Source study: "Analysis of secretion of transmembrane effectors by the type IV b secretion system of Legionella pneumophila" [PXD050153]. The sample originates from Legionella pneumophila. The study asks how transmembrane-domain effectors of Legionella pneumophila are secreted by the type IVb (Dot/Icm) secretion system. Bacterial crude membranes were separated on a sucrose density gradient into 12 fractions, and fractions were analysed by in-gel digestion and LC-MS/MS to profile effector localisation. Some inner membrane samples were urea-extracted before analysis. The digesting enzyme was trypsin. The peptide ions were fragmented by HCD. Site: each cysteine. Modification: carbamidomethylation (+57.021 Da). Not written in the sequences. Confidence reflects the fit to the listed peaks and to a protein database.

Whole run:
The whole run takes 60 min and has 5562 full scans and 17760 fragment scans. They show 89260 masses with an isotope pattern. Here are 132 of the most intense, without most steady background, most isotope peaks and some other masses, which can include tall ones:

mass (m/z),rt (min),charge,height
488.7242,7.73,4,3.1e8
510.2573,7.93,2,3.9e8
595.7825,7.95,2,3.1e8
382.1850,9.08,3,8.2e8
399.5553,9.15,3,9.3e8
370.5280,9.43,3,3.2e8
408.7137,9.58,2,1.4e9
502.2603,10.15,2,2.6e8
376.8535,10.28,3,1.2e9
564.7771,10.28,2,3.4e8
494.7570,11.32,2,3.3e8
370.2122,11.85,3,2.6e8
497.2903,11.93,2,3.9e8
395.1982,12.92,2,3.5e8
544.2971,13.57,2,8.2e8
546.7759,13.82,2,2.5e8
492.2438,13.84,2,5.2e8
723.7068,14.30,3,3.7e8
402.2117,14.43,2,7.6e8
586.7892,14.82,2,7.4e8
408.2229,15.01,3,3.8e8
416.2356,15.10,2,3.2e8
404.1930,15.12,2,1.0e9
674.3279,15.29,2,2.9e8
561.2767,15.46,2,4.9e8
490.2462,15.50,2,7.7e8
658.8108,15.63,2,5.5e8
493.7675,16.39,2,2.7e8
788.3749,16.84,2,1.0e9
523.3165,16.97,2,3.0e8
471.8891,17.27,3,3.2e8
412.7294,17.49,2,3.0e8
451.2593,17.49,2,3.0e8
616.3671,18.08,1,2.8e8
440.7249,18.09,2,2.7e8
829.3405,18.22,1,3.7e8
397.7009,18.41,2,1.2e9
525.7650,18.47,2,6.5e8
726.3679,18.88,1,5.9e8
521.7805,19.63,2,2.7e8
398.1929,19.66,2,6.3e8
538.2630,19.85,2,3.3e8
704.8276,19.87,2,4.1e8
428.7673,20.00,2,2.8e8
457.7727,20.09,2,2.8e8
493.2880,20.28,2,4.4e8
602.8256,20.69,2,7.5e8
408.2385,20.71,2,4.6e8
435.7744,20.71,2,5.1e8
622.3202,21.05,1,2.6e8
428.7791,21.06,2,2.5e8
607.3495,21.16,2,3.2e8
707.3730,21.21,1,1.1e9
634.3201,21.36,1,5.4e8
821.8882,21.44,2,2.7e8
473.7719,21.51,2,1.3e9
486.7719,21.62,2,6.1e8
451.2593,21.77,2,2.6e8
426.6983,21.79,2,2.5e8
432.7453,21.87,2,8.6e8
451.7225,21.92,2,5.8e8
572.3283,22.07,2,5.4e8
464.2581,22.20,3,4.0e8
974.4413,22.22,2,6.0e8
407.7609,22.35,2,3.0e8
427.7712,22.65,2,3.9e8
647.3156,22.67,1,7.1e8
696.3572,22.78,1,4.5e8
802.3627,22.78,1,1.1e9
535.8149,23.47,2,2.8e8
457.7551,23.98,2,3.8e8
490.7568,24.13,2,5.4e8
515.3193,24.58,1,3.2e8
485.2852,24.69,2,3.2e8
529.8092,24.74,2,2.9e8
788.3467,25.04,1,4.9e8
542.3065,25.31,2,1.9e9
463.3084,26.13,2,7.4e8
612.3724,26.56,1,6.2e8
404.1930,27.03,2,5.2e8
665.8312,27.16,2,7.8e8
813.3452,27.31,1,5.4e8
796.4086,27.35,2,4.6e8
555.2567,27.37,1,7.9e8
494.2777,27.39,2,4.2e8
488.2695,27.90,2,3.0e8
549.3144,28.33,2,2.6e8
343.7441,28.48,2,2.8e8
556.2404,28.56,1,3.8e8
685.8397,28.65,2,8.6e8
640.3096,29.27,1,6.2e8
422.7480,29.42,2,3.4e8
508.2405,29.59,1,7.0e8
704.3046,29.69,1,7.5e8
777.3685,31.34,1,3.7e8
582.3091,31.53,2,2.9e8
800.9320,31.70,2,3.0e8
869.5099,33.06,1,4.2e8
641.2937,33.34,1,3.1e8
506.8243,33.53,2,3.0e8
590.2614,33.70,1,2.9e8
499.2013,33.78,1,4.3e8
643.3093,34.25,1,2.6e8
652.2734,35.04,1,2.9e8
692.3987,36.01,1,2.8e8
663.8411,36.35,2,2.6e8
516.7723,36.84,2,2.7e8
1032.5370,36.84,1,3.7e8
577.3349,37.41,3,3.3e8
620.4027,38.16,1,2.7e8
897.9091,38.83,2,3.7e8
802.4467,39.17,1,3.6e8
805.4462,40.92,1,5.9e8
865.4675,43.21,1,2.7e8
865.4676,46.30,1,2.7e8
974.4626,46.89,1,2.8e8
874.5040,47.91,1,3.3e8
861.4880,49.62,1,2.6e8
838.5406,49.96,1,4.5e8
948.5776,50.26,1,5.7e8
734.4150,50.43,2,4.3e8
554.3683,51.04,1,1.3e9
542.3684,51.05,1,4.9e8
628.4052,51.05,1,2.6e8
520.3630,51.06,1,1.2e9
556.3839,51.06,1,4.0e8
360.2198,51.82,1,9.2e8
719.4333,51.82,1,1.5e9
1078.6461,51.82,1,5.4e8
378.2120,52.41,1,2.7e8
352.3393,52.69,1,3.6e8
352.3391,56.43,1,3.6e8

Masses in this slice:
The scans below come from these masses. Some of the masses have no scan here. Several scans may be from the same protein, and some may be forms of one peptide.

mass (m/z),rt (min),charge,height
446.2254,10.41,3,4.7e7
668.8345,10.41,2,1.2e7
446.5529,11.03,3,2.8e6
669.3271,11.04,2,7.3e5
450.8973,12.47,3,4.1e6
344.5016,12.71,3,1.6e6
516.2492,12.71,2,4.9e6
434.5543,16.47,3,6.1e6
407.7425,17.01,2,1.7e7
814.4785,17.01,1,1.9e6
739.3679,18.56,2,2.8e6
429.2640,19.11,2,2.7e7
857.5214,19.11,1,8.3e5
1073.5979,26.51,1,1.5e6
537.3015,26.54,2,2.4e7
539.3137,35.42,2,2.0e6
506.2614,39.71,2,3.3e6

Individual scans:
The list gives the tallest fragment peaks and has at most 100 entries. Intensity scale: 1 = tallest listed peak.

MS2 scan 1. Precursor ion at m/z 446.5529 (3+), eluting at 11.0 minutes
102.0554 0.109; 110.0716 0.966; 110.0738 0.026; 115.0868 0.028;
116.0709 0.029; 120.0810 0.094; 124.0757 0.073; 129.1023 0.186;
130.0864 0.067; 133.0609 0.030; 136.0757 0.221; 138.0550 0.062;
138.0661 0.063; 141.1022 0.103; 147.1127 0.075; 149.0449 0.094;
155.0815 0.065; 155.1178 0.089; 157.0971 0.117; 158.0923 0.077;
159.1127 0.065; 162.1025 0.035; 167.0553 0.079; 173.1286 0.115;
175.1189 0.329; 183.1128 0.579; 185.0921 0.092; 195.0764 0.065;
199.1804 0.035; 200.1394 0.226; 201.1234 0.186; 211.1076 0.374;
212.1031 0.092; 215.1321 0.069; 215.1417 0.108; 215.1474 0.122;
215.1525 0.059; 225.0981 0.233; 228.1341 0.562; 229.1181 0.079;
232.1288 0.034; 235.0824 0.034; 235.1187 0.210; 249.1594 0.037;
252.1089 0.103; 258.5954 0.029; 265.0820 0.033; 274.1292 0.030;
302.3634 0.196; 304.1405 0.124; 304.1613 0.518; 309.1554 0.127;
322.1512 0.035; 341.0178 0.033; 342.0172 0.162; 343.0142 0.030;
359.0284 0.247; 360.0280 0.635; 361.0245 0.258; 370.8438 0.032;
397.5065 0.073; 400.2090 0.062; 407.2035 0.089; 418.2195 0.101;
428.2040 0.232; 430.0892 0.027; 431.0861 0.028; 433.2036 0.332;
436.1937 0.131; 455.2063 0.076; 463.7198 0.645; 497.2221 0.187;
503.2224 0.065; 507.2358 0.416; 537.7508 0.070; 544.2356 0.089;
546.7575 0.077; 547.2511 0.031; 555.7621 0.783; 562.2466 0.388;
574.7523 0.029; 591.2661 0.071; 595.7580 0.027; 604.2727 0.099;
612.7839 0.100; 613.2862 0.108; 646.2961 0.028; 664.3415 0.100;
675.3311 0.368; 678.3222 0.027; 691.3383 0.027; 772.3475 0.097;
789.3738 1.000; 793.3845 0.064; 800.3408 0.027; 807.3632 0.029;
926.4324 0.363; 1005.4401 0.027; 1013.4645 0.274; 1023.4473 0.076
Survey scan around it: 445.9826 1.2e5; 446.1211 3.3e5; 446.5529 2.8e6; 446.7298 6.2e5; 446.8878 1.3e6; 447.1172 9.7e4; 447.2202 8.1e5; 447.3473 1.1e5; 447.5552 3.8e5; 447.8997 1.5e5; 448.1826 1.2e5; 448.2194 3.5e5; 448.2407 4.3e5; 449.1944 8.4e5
Peaks accounted for: 789.37 is y6, 110.07 is immonium H, 555.76 is y9^2, 463.72 is y7^2, 228.13 is b2, 304.16 is y2, 507.24 is y8^2, 562.25 is y4, 211.11 is b2-17, 675.33 is y5, 926.43 is y7, 433.20 is y3, 175.12 is y1, 1013.46 is y8, 225.10 is internal SH, 200.14 is a2, 436.19 is internal NPSH, 304.14 is internal PSH-18, 157.10 is internal PS-28, 102.06 is immonium E, 613.29 is y10^2 iso1, 252.11 is internal HN, 612.78 is y10^2, 604.27 is y10-17^2, 772.35 is y6-17, 212.10 is internal NP, 185.09 is internal PS, 544.24 is y4-18, 546.76 is y9-18^2, 158.09 is y1-17, 455.21 is y7-17^2, 322.15 is internal PSH, 370.84 is y9^3, 547.25 is y9-17^2, 646.30 is b6-17, 678.32 is internal PSHNLE
Candidate sequences: {"INPSHNLEEQ[Deamidated]R": "99%"}
Protein: Lpg2874 family Dot/Icm T4SS effector (C3928_15220, A0A2S6EUH9)

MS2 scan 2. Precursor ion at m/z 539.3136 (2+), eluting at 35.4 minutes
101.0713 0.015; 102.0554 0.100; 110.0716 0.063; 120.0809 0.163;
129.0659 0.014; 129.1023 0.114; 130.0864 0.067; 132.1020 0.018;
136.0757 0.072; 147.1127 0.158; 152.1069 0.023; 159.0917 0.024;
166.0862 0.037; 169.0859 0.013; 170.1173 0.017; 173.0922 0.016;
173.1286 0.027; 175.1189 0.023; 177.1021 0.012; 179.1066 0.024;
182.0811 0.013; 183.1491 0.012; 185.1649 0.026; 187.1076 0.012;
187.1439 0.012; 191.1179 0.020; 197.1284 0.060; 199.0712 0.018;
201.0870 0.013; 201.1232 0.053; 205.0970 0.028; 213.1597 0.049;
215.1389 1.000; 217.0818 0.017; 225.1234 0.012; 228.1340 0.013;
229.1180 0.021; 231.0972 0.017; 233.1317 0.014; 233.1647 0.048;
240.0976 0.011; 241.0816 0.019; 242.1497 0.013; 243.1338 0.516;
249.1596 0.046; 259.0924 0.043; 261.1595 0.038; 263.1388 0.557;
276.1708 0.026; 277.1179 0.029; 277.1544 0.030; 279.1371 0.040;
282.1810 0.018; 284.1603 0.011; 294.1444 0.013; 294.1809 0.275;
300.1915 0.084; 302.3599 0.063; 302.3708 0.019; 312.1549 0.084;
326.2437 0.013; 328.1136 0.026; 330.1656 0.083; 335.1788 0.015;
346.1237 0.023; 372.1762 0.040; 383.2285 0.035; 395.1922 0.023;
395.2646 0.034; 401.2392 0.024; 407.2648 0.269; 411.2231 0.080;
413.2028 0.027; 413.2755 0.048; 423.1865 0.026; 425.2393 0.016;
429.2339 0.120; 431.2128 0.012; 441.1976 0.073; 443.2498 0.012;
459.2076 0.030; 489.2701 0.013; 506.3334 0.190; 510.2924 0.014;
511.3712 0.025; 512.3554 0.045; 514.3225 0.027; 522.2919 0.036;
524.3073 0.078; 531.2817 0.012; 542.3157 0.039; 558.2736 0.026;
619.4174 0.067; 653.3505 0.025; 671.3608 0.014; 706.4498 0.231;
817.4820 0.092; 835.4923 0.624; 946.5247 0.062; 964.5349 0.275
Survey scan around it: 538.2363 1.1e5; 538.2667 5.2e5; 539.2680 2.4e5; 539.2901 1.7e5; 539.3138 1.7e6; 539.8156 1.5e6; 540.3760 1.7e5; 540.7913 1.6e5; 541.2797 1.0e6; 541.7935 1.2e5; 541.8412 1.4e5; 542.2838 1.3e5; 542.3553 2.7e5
Peaks accounted for: 215.14 is a2, 835.49 is y7, 243.13 is b2, 294.18 is y2, 964.53 is y8, 407.26 is y3, 706.45 is y6, 506.33 is y4, 120.08 is immonium F, 147.11 is y1, 429.23 is internal ESIV, 129.10 is y1-18, 102.06 is immonium E, 817.48 is y7-18, 300.19 is internal SIV, 312.15 is internal ESI-18, 330.17 is internal ESI, 441.20 is b4-18, 130.09 is y1-17, 619.42 is y5, 946.52 is y8-18, 201.12 is internal SI, 213.16 is internal IV, 413.28 is internal SIVL, 233.16 is internal LF-28, 259.09 is internal EE, 372.18 is b3, 261.16 is internal LF, 277.15 is y2-17, 459.21 is b4, 173.13 is internal SI-28, 185.16 is internal IV-28, 276.17 is y2-18, 328.11 is internal EES-18, 653.35 is b6-18, 346.12 is internal EES, 241.08 is internal EE-18, 282.18 is internal SIV-18, 199.07 is internal ES-18, 231.10 is internal EE-28, 217.08 is internal ES, 671.36 is b6, 326.24 is internal IVL, 225.12 is b2-18, 431.21 is a4
Candidate sequences: {"LEESIVLFK": "99%"}
Protein: Lpg2874 family Dot/Icm T4SS effector (C3928_15220, A0A2S6EUH9)

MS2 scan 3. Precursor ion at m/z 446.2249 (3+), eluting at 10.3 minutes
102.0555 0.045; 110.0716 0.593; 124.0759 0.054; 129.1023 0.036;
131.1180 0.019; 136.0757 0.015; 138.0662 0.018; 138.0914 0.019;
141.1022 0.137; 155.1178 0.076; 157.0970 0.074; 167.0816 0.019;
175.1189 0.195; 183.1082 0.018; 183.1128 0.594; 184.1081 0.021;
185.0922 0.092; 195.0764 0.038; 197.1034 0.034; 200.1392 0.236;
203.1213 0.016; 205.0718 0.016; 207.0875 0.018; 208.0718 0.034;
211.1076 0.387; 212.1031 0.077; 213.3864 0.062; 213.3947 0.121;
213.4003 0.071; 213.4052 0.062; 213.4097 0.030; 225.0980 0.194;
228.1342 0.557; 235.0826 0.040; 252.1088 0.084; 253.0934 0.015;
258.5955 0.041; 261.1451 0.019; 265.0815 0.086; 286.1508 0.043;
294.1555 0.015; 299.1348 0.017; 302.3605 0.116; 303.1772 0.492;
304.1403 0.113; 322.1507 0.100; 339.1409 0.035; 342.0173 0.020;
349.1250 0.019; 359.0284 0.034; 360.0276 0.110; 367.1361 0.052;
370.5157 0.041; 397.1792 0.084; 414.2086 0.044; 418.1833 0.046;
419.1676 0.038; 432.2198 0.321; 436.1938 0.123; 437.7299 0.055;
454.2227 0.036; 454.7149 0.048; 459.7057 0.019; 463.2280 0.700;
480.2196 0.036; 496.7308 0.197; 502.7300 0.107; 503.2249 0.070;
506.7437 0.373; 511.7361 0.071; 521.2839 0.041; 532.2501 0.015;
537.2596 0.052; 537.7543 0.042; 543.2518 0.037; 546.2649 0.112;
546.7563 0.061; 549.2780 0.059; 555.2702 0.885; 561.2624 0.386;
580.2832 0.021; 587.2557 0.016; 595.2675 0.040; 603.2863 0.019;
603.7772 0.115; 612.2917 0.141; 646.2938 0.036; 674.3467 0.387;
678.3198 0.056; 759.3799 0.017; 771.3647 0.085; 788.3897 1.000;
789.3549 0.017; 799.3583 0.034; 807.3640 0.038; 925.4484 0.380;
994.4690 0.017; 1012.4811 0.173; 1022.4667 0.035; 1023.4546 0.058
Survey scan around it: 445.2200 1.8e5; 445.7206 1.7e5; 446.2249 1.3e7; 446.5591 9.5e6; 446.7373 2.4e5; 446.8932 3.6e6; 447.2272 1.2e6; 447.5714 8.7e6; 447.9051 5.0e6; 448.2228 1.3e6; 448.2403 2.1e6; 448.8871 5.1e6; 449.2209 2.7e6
Against scan 1, the neutral mass is about 0.98 Da lighter. Shared peaks include scan 1's b2 and y1. Moved by the same mass: that scan's y2 to 303.18, y3 to 432.22, y4 to 561.26, y5 to 674.35, y6 to 788.39.
Peaks accounted for: 788.39 is y6, 555.27 is y9^2, 463.23 is y7^2, 110.07 is immonium H, 228.13 is b2, 303.18 is y2, 674.35 is y5, 211.11 is b2-17, 561.26 is y4, 925.45 is y7, 506.74 is y8^2, 432.22 is y3, 200.14 is a2, 175.12 is y1, 225.10 is internal SH, 1012.48 is y8, 612.29 is y10^2, 436.19 is internal NPSH, 603.78 is y10-17^2, 304.14 is internal PSH-18, 546.26 is y9-18^2, 322.15 is internal PSH, 185.09 is internal PS, 771.36 is y6-17, 252.11 is internal HN, 212.10 is internal NP, 157.10 is internal PS-28, 546.76 is y9-17^2, 549.28 is b5, 678.32 is internal PSHNLE, 454.71 is y7-17^2, 102.06 is immonium E, 414.21 is y3-18, 286.15 is y2-17, 521.28 is a5, 370.52 is y9^3, 543.25 is y4-18, 646.29 is b6-17, 454.22 is y7-18^2, 339.14 is internal SHN, 197.10 is internal SH-28, 184.11 is internal NP-28, 603.29 is y10-18^2, 167.08 is internal PS-18, 207.09 is internal SH-18, 299.13 is internal NPS, 994.47 is y8-18, 759.38 is b7-17, 532.25 is b5-17
Candidate sequences: {"INPSHNLEEQR": "99%"}
Protein: Lpg2874 family Dot/Icm T4SS effector (C3928_15220, A0A2S6EUH9)

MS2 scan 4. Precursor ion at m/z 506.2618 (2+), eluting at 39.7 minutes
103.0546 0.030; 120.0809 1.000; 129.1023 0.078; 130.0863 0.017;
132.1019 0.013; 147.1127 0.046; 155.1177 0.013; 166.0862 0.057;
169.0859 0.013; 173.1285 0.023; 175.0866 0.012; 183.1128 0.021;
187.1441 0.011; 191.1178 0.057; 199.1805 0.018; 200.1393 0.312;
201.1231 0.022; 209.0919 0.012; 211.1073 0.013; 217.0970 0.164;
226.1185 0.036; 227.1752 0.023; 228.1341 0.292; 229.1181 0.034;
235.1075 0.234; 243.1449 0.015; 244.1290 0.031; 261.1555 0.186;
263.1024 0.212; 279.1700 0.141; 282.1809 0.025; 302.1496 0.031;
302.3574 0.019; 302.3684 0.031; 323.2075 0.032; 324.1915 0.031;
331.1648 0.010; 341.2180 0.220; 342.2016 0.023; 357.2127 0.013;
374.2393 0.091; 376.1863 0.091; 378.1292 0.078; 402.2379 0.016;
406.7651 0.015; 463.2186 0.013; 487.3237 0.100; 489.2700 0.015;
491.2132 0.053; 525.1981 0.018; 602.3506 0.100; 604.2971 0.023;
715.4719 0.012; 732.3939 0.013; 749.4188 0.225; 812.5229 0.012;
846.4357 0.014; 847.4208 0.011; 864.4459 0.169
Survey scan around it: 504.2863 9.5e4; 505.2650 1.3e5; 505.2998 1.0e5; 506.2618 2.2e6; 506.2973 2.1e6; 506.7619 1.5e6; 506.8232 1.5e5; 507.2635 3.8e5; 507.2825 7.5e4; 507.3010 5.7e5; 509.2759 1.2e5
Peaks accounted for: 120.08 is immonium F, 200.14 is internal LN-28, 228.13 is internal LN, 235.11 is a2, 749.42 is y6, 341.22 is internal LLN, 263.10 is b2, 261.16 is y2, 864.45 is y7, 602.35 is y5, 487.32 is y4, 374.24 is y3, 376.19 is internal FDL, 129.10 is y1-18, 378.13 is internal DFD, 491.21 is internal DFDL, 147.11 is y1, 229.12 is internal DL, 244.13 is y2-17, 227.18 is internal LL, 342.20 is internal DLL, 201.12 is internal DL-28, 199.18 is internal LL-28, 525.20 is b4, 130.09 is y1-17, 243.14 is y2-18, 489.27 is internal FDLL, 846.44 is y7-18, 357.21 is y3-17, 732.39 is y6-17, 847.42 is y7-17
Candidate sequences: {"FDFDLLNK": "99%"}
Protein: Lpg2874 family Dot/Icm T4SS effector (C3928_15220, A0A2S6EUH9)

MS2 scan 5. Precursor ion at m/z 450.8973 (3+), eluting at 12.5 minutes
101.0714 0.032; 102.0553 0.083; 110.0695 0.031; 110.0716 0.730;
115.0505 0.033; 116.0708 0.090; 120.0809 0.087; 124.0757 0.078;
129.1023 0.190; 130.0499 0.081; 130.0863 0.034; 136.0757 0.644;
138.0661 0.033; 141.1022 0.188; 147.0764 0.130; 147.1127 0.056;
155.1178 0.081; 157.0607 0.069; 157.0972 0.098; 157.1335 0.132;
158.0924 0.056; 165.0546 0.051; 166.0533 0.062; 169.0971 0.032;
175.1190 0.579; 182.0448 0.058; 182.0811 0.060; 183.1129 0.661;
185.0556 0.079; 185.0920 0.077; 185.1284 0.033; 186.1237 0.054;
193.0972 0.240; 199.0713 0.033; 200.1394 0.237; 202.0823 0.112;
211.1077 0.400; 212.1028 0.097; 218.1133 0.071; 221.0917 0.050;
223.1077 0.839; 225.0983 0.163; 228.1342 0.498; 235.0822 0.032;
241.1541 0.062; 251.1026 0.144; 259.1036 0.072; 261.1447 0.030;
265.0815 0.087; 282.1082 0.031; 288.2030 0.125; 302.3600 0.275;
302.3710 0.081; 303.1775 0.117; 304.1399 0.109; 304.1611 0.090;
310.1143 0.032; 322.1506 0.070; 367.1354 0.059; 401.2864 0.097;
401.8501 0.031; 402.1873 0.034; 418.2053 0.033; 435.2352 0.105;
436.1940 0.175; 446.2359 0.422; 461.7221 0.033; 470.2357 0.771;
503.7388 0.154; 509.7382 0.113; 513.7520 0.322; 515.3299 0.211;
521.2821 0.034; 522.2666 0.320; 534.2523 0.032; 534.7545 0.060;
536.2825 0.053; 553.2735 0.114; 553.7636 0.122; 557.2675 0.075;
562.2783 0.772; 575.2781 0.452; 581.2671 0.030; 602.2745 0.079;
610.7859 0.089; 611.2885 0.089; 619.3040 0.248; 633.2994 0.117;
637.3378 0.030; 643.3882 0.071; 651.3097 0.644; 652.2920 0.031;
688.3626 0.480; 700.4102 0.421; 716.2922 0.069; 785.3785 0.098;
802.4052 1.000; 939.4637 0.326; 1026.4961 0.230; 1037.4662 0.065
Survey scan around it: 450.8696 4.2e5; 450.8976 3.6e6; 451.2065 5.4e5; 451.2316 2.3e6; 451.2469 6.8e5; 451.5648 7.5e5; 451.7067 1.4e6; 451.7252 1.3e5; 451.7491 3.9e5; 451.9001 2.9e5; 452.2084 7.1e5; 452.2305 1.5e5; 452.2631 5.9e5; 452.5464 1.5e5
Against scan 3, this peptide measures about 14.02 Da heavier. Recurring here: that scan's b2, y1 and y2. Moved by the same mass: scan 3's y3 to 446.24, y4 to 575.28, y5 to 688.36, y6 to 802.41, y7 to 939.46.
Peaks accounted for: 802.41 is y6, 562.28 is y9^2, 470.24 is y7^2, 110.07 is immonium H, 175.12 is y1, 228.13 is b2, 688.36 is y5, 575.28 is y4, 446.24 is y3, 211.11 is b2-17, 939.46 is y7, 513.75 is y8^2, 619.30 is y10^2, 200.14 is a2, 1026.50 is y8, 436.19 is internal NPSH, 225.10 is internal SH, 553.76 is y9-17^2, 303.18 is y2, 553.27 is y9-18^2, 304.14 is internal PSH-18, 157.10 is internal PS-28, 785.38 is y6-17, 212.10 is internal NP, 611.29 is y10-17^2 iso1, 610.79 is y10-17^2, 102.06 is immonium E, 185.09 is internal PS, 557.27 is y4-18, 322.15 is internal PSH, 158.09 is y1-17, 461.72 is y7-17^2, 101.07 is immonium Q
Candidate sequences: {"INPSHNLEE[Methyl]QR": "90%"}
Protein: Lpg2874 family Dot/Icm T4SS effector (C3928_15220, A0A2S6EUH9)

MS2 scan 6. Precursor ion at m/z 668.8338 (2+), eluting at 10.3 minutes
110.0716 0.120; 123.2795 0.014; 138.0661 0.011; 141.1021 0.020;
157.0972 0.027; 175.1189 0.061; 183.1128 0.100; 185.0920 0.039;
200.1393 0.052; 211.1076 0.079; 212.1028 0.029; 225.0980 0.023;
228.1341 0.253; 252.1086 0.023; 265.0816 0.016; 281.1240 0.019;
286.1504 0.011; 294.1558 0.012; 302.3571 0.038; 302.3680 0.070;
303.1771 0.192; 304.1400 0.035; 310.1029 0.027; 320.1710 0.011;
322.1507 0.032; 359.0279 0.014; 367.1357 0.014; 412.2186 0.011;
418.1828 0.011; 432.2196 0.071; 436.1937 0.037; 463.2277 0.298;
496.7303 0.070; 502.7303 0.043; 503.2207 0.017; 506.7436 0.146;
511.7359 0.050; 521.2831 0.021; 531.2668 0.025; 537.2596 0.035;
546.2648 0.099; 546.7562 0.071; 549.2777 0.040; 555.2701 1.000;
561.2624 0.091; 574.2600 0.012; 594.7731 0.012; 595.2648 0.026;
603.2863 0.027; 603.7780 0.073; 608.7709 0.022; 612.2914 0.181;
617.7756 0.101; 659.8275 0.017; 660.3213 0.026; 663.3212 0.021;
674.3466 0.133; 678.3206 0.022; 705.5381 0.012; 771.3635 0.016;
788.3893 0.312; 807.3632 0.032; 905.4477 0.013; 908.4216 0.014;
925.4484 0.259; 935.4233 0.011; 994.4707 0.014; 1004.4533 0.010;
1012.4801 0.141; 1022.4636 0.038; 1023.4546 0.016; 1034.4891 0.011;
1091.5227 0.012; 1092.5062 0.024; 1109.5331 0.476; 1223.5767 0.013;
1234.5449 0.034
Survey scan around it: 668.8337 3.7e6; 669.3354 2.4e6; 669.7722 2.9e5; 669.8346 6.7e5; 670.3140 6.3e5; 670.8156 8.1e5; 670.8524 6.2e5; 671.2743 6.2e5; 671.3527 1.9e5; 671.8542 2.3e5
The same neutral mass as scan 3, at another charge and at about the same time. Recurring here: that scan's y5, y6, y7, y7^2, y8, y8^2, y9^2 and y10^2.
Peaks accounted for: 555.27 is y9^2, 1109.53 is y9, 788.39 is y6, 463.23 is y7^2, 925.45 is y7, 228.13 is b2, 303.18 is y2, 612.29 is y10^2, 506.74 is y8^2, 1012.48 is y8, 674.35 is y5, 110.07 is immonium H, 546.26 is y9-18^2, 561.26 is y4, 211.11 is b2-17, 603.78 is y10-17^2, 432.22 is y3, 546.76 is y9-17^2, 175.12 is y1, 200.14 is a2, 549.28 is b5, 185.09 is internal PS, 436.19 is internal NPSH, 304.14 is internal PSH-18, 322.15 is internal PSH, 212.10 is internal NP, 603.29 is y10-18^2, 157.10 is internal PS-28, 660.32 is precursor-17^2, 531.27 is b5-18, 1092.51 is y9-17, 252.11 is internal HN, 225.10 is internal SH, 678.32 is internal PSHNLE, 663.32 is b6, 521.28 is a5, 659.83 is precursor-18^2, 771.36 is y6-17, 994.47 is y8-18, 908.42 is y7-17, 1223.58 is y10, 905.45 is b8, 1091.52 is y9-18, 286.15 is y2-17, 412.22 is b4, 1034.49 is b9
Candidate sequences: {"INPSHNLEEQR": "99%"}
Protein: Lpg2874 family Dot/Icm T4SS effector (C3928_15220, A0A2S6EUH9)

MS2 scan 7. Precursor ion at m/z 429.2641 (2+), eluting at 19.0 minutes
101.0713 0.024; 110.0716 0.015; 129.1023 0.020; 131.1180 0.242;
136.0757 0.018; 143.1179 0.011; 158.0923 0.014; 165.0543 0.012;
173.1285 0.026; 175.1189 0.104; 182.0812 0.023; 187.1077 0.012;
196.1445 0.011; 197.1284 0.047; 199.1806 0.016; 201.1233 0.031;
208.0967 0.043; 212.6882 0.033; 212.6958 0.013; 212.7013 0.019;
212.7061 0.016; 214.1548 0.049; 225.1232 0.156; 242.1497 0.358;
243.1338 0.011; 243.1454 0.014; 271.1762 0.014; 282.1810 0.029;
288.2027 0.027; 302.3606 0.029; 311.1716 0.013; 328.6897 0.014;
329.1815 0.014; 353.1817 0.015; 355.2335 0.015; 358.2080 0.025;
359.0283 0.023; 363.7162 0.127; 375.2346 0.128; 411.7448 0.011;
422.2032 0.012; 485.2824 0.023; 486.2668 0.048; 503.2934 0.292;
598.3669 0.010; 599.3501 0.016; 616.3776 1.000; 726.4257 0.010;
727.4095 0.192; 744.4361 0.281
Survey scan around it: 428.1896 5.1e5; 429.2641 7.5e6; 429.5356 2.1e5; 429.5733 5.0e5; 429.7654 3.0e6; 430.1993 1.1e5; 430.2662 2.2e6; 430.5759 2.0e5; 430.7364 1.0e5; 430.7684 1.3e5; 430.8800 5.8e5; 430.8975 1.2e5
Peaks accounted for: 616.38 is y5, 242.15 is b2, 503.29 is y4, 744.44 is y6, 727.41 is y6-17, 225.12 is b2-17, 375.23 is y3, 363.72 is y6-18^2, 175.12 is y1, 214.15 is a2, 486.27 is y4-17, 201.12 is internal SI, 288.20 is y2, 173.13 is internal SI-28, 358.21 is y3-17, 101.07 is immonium Q, 485.28 is y4-18, 599.35 is y5-17, 355.23 is b3, 243.15 is y4-18^2, 158.09 is y1-17, 271.18 is y2-17, 329.18 is internal IQS, 311.17 is internal IQS-18, 726.43 is y6-18, 598.37 is y5-18
Candidate sequences: {"IQIQSIR": "99%"}
Protein: Lpg2874 family Dot/Icm T4SS effector (C3928_15220, A0A2S6EUH9)

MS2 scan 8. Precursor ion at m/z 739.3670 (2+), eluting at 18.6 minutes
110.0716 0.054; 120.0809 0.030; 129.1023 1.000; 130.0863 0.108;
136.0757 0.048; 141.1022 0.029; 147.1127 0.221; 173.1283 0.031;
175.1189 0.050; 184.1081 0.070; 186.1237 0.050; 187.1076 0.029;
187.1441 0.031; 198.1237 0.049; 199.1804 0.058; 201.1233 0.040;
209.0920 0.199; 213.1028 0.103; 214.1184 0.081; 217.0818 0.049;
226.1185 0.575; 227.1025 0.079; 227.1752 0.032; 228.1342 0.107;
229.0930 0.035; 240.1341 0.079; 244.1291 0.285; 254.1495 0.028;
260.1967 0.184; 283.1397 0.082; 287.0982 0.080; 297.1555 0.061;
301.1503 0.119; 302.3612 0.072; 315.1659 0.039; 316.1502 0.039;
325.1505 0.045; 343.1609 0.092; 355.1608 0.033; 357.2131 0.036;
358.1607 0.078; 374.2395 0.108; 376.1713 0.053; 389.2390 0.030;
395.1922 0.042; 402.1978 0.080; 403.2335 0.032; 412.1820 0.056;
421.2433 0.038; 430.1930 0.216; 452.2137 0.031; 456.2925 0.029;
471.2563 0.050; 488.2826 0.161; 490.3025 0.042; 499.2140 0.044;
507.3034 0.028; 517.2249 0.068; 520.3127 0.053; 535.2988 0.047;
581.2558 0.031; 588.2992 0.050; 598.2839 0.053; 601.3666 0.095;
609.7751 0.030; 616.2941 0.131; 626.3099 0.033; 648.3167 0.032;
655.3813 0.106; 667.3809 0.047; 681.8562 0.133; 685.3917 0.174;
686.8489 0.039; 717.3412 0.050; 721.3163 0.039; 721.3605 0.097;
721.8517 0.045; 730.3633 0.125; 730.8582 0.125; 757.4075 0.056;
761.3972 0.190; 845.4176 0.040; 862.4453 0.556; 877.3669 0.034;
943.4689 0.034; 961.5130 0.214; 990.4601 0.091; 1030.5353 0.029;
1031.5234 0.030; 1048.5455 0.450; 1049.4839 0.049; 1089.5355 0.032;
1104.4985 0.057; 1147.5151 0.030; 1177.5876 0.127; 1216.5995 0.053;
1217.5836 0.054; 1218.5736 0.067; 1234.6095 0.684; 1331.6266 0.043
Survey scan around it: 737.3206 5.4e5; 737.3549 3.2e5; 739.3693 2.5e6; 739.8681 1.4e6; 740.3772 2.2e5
Peaks accounted for: 129.10 is y1-18, 1234.61 is y11, 226.12 is b2-18, 862.45 is y7, 1048.55 is y9, 244.13 is b2, 147.11 is y1, 430.19 is b4, 961.51 is y8, 761.40 is y6, 260.20 is y2, 488.28 is y4, 681.86 is y12^2, 616.29 is b6, 1177.59 is y10, 730.86 is precursor-17^2, 730.36 is precursor-18^2, 301.15 is b3, 374.24 is y3, 130.09 is y1-17, 228.13 is internal LN, 601.37 is y5, 990.46 is b9, 283.14 is b3-18, 402.20 is a4, 227.10 is b2-17, 517.22 is b5, 297.16 is internal KGE-18, 1104.50 is b10, 412.18 is b4-18, 1217.58 is y11-17, 1216.60 is y11-18, 598.28 is b6-18, 186.12 is internal KG, 471.26 is y4-17, 717.34 is b7, 588.30 is a6, 217.08 is internal ES, 499.21 is b5-18, 1331.63 is b12, 201.12 is internal VT, 845.42 is y7-17, 315.17 is internal KGE, 316.15 is internal ESV, 357.21 is y3-17, 229.09 is internal NN, 877.37 is b8, 173.13 is internal VT-28, 609.78 is b11^2, 1031.52 is y9-17, 1030.54 is y9-18, 187.11 is internal SV
Candidate sequences: {"DKGESVTCLNNLK": "99%"}
Protein: Lpg2874 family Dot/Icm T4SS effector (C3928_15220, A0A2S6EUH9)

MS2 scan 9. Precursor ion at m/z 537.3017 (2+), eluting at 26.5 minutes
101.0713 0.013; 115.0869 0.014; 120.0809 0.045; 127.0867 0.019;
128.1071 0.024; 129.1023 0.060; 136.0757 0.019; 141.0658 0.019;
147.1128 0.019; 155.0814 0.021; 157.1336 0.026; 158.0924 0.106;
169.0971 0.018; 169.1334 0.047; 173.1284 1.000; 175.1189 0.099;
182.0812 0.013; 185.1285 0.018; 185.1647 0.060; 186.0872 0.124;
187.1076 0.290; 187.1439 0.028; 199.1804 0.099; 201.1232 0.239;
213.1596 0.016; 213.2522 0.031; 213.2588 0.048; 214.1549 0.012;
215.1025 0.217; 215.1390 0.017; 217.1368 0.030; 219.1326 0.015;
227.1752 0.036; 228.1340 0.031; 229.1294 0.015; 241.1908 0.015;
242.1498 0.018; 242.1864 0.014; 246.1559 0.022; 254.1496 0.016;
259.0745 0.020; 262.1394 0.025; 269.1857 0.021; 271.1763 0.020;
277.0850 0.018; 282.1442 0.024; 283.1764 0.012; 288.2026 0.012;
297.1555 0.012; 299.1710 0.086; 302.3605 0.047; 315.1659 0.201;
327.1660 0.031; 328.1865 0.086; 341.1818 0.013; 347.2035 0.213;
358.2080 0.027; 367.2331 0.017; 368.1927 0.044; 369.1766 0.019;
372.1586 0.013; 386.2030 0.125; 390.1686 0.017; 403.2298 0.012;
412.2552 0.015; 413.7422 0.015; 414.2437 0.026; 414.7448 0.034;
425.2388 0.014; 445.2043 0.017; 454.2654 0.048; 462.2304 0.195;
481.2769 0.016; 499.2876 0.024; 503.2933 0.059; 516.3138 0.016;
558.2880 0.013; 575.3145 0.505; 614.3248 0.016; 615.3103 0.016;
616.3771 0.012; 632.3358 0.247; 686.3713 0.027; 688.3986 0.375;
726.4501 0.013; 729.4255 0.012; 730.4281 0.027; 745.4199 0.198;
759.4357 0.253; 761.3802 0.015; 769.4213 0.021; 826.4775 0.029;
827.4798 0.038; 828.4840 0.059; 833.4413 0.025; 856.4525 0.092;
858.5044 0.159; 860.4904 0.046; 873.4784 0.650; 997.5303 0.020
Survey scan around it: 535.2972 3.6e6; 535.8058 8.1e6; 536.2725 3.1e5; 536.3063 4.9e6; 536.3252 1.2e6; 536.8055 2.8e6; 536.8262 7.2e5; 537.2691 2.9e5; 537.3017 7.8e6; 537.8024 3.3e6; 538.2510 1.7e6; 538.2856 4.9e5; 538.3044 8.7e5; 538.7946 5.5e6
Peaks accounted for: 173.13 is a2, 873.48 is y8, 575.31 is y5, 688.40 is y6, 759.44 is y7, 201.12 is b2, 347.20 is y3, 315.17 is b3, 462.23 is y4, 386.20 is b4, 186.09 is internal NA, 158.09 is y1-17, 175.12 is y1, 199.18 is internal LI-28, 856.45 is y8-17, 299.17 is internal INA, 368.19 is b4-18, 227.18 is internal LI, 228.13 is internal IN, 358.21 is a4, 157.13 is internal AL-28, 499.29 is b5, 246.16 is y2, 369.18 is b4-17, 185.13 is internal AL, 445.20 is y4-17, 481.28 is b5-18, 412.26 is internal INAL, 229.13 is y2-17, 558.29 is y5-17, 297.16 is b3-18
Candidate sequences: {"SINALIDTAR": "99%"}
Protein: Lpg2874 family Dot/Icm T4SS effector (C3928_15220, A0A2S6EUH9)

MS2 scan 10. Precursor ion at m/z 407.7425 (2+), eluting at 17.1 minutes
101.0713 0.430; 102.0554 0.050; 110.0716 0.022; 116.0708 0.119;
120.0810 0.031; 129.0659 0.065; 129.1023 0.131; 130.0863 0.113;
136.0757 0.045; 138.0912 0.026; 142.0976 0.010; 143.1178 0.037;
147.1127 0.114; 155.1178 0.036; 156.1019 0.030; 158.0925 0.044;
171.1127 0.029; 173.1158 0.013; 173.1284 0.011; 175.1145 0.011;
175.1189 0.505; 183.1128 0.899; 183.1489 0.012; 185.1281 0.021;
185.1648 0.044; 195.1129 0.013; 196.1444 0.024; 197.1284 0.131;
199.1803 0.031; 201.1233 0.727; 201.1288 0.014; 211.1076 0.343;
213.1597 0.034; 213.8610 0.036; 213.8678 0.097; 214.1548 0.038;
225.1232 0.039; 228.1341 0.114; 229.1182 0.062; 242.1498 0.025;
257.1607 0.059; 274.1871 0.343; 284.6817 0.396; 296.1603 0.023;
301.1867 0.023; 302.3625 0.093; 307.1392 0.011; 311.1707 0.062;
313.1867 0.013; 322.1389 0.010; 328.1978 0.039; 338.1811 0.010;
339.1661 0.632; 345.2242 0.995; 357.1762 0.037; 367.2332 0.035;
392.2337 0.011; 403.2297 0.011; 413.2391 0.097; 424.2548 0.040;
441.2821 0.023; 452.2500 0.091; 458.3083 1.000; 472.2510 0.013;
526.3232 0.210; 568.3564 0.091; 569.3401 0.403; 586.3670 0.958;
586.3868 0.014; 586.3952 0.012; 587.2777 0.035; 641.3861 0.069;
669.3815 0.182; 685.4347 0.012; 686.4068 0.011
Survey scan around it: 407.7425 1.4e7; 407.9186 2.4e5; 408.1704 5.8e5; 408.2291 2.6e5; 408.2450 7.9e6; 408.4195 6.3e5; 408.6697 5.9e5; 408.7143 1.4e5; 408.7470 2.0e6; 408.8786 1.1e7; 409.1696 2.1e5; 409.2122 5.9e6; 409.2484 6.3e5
Peaks accounted for: 458.31 is y4, 345.22 is y3, 586.37 is y5, 201.12 is a2, 339.17 is b3-18, 175.12 is y1, 101.07 is immonium Q, 569.34 is y5-17, 274.19 is y2, 211.11 is b2-18, 228.13 is internal VQ, 452.25 is b4-18, 229.12 is b2, 257.16 is y2-17, 102.06 is a1, 158.09 is y1-17, 328.20 is y3-17, 214.15 is internal QL-28, 143.12 is internal AV-28, 357.18 is b3, 171.11 is internal AV, 242.15 is internal QL, 441.28 is y4-17, 185.13 is internal LA, 313.19 is internal QLA, 685.43 is y6
Candidate sequences: {"EVQLAVR": "99%"}
Protein: Lpg2874 family Dot/Icm T4SS effector (C3928_15220, A0A2S6EUH9)

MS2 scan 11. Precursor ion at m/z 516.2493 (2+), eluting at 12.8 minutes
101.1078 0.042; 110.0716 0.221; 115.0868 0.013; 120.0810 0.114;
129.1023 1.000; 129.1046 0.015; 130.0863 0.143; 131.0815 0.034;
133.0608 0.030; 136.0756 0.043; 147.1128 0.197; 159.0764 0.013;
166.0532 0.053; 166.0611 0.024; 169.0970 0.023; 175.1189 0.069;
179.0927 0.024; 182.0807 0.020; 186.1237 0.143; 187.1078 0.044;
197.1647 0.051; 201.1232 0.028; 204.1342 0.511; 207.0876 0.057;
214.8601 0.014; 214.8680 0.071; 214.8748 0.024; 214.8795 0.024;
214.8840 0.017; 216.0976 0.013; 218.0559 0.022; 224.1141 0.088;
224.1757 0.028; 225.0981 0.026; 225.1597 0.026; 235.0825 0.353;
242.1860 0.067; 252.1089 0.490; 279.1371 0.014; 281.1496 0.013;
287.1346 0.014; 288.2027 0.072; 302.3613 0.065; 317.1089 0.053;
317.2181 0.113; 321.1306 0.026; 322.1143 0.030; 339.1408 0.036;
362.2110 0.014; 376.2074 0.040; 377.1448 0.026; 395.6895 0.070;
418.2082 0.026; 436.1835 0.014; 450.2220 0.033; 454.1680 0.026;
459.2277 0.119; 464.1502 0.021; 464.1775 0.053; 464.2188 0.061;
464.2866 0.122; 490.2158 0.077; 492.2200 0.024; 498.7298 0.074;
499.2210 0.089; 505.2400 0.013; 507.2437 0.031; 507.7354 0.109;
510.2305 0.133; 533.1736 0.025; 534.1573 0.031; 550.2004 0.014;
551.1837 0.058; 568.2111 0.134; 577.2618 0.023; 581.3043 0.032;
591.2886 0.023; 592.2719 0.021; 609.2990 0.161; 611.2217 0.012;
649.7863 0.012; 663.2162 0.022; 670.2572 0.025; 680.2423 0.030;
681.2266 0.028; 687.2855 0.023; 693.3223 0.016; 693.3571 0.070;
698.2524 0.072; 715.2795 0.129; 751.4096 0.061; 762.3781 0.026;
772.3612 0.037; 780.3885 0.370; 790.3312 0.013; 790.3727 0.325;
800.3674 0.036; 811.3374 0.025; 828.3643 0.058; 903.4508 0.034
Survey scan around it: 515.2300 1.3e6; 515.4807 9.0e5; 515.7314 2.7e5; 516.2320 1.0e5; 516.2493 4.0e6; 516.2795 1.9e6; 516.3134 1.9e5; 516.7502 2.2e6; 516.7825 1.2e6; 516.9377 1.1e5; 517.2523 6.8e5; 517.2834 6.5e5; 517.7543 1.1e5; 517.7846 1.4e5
Peaks accounted for: 129.10 is y1-18, 204.13 is y2, 252.11 is b2, 780.39 is y7, 235.08 is b2-17, 110.07 is immonium H, 147.11 is y1, 186.12 is y2-18, 130.09 is y1-17, 568.21 is b5, 715.28 is b6, 464.29 is y4, 459.23 is y8^2, 120.08 is immonium F, 317.22 is y3, 507.74 is precursor-17^2, 224.11 is a2, 698.25 is b6-17, 693.36 is y6, 551.18 is b5-17, 828.36 is b7, 207.09 is internal HS-18, 317.11 is internal SND, 464.18 is internal SNDF, 187.11 is y2-17, 101.11 is immonium K, 339.14 is b3, 800.37 is a7, 450.22 is y8-18^2, 507.24 is precursor-18^2, 322.11 is b3-17, 377.14 is internal NDF, 321.13 is b3-18, 225.10 is internal HS, 454.17 is internal HSND, 762.38 is y7-18, 811.34 is b7-17, 687.29 is a6, 550.20 is b5-18
Candidate sequences: {"NHSNDFLGK": "99%"}
Protein: Lpg2874 family Dot/Icm T4SS effector (C3928_15220, A0A2S6EUH9)

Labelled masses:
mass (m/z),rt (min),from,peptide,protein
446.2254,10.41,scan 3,INPSHNLEEQR,Lpg2874 family Dot/Icm T4SS effector (A0A2S6EUH9)
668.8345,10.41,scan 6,INPSHNLEEQR,Lpg2874 family Dot/Icm T4SS effector (A0A2S6EUH9)
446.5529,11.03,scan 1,INPSHNLEEQ[Deamidated]R,Lpg2874 family Dot/Icm T4SS effector (A0A2S6EUH9)
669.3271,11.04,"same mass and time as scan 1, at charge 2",INPSHNLEEQ[Deamidated]R,Lpg2874 family Dot/Icm T4SS effector (A0A2S6EUH9)
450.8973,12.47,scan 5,INPSHNLEE[Methyl]QR,Lpg2874 family Dot/Icm T4SS effector (A0A2S6EUH9)
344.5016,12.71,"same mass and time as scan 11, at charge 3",NHSNDFLGK,Lpg2874 family Dot/Icm T4SS effector (A0A2S6EUH9)
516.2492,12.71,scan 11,NHSNDFLGK,Lpg2874 family Dot/Icm T4SS effector (A0A2S6EUH9)
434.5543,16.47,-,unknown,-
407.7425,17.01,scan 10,EVQLAVR,Lpg2874 family Dot/Icm T4SS effector (A0A2S6EUH9)
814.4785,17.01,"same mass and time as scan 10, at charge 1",EVQLAVR,Lpg2874 family Dot/Icm T4SS effector (A0A2S6EUH9)
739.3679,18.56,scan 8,DKGESVTCLNNLK,Lpg2874 family Dot/Icm T4SS effector (A0A2S6EUH9)
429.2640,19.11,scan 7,IQIQSIR,Lpg2874 family Dot/Icm T4SS effector (A0A2S6EUH9)
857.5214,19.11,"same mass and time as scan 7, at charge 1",IQIQSIR,Lpg2874 family Dot/Icm T4SS effector (A0A2S6EUH9)
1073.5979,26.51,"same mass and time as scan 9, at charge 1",SINALIDTAR,Lpg2874 family Dot/Icm T4SS effector (A0A2S6EUH9)
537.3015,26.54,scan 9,SINALIDTAR,Lpg2874 family Dot/Icm T4SS effector (A0A2S6EUH9)
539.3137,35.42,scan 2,LEESIVLFK,Lpg2874 family Dot/Icm T4SS effector (A0A2S6EUH9)
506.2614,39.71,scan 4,FDFDLLNK,Lpg2874 family Dot/Icm T4SS effector (A0A2S6EUH9)

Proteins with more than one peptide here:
- Scans 1, 2, 3, 4, 5, 6, 7, 8, 9, 10 and 11: 8 peptides of Lpg2874 family Dot/Icm T4SS effector (C3928_15220, A0A2S6EUH9). These scans cover residues 47-55, 66-82, 90-111, 115-122, 160-166 and 174-184 of its 294 residues.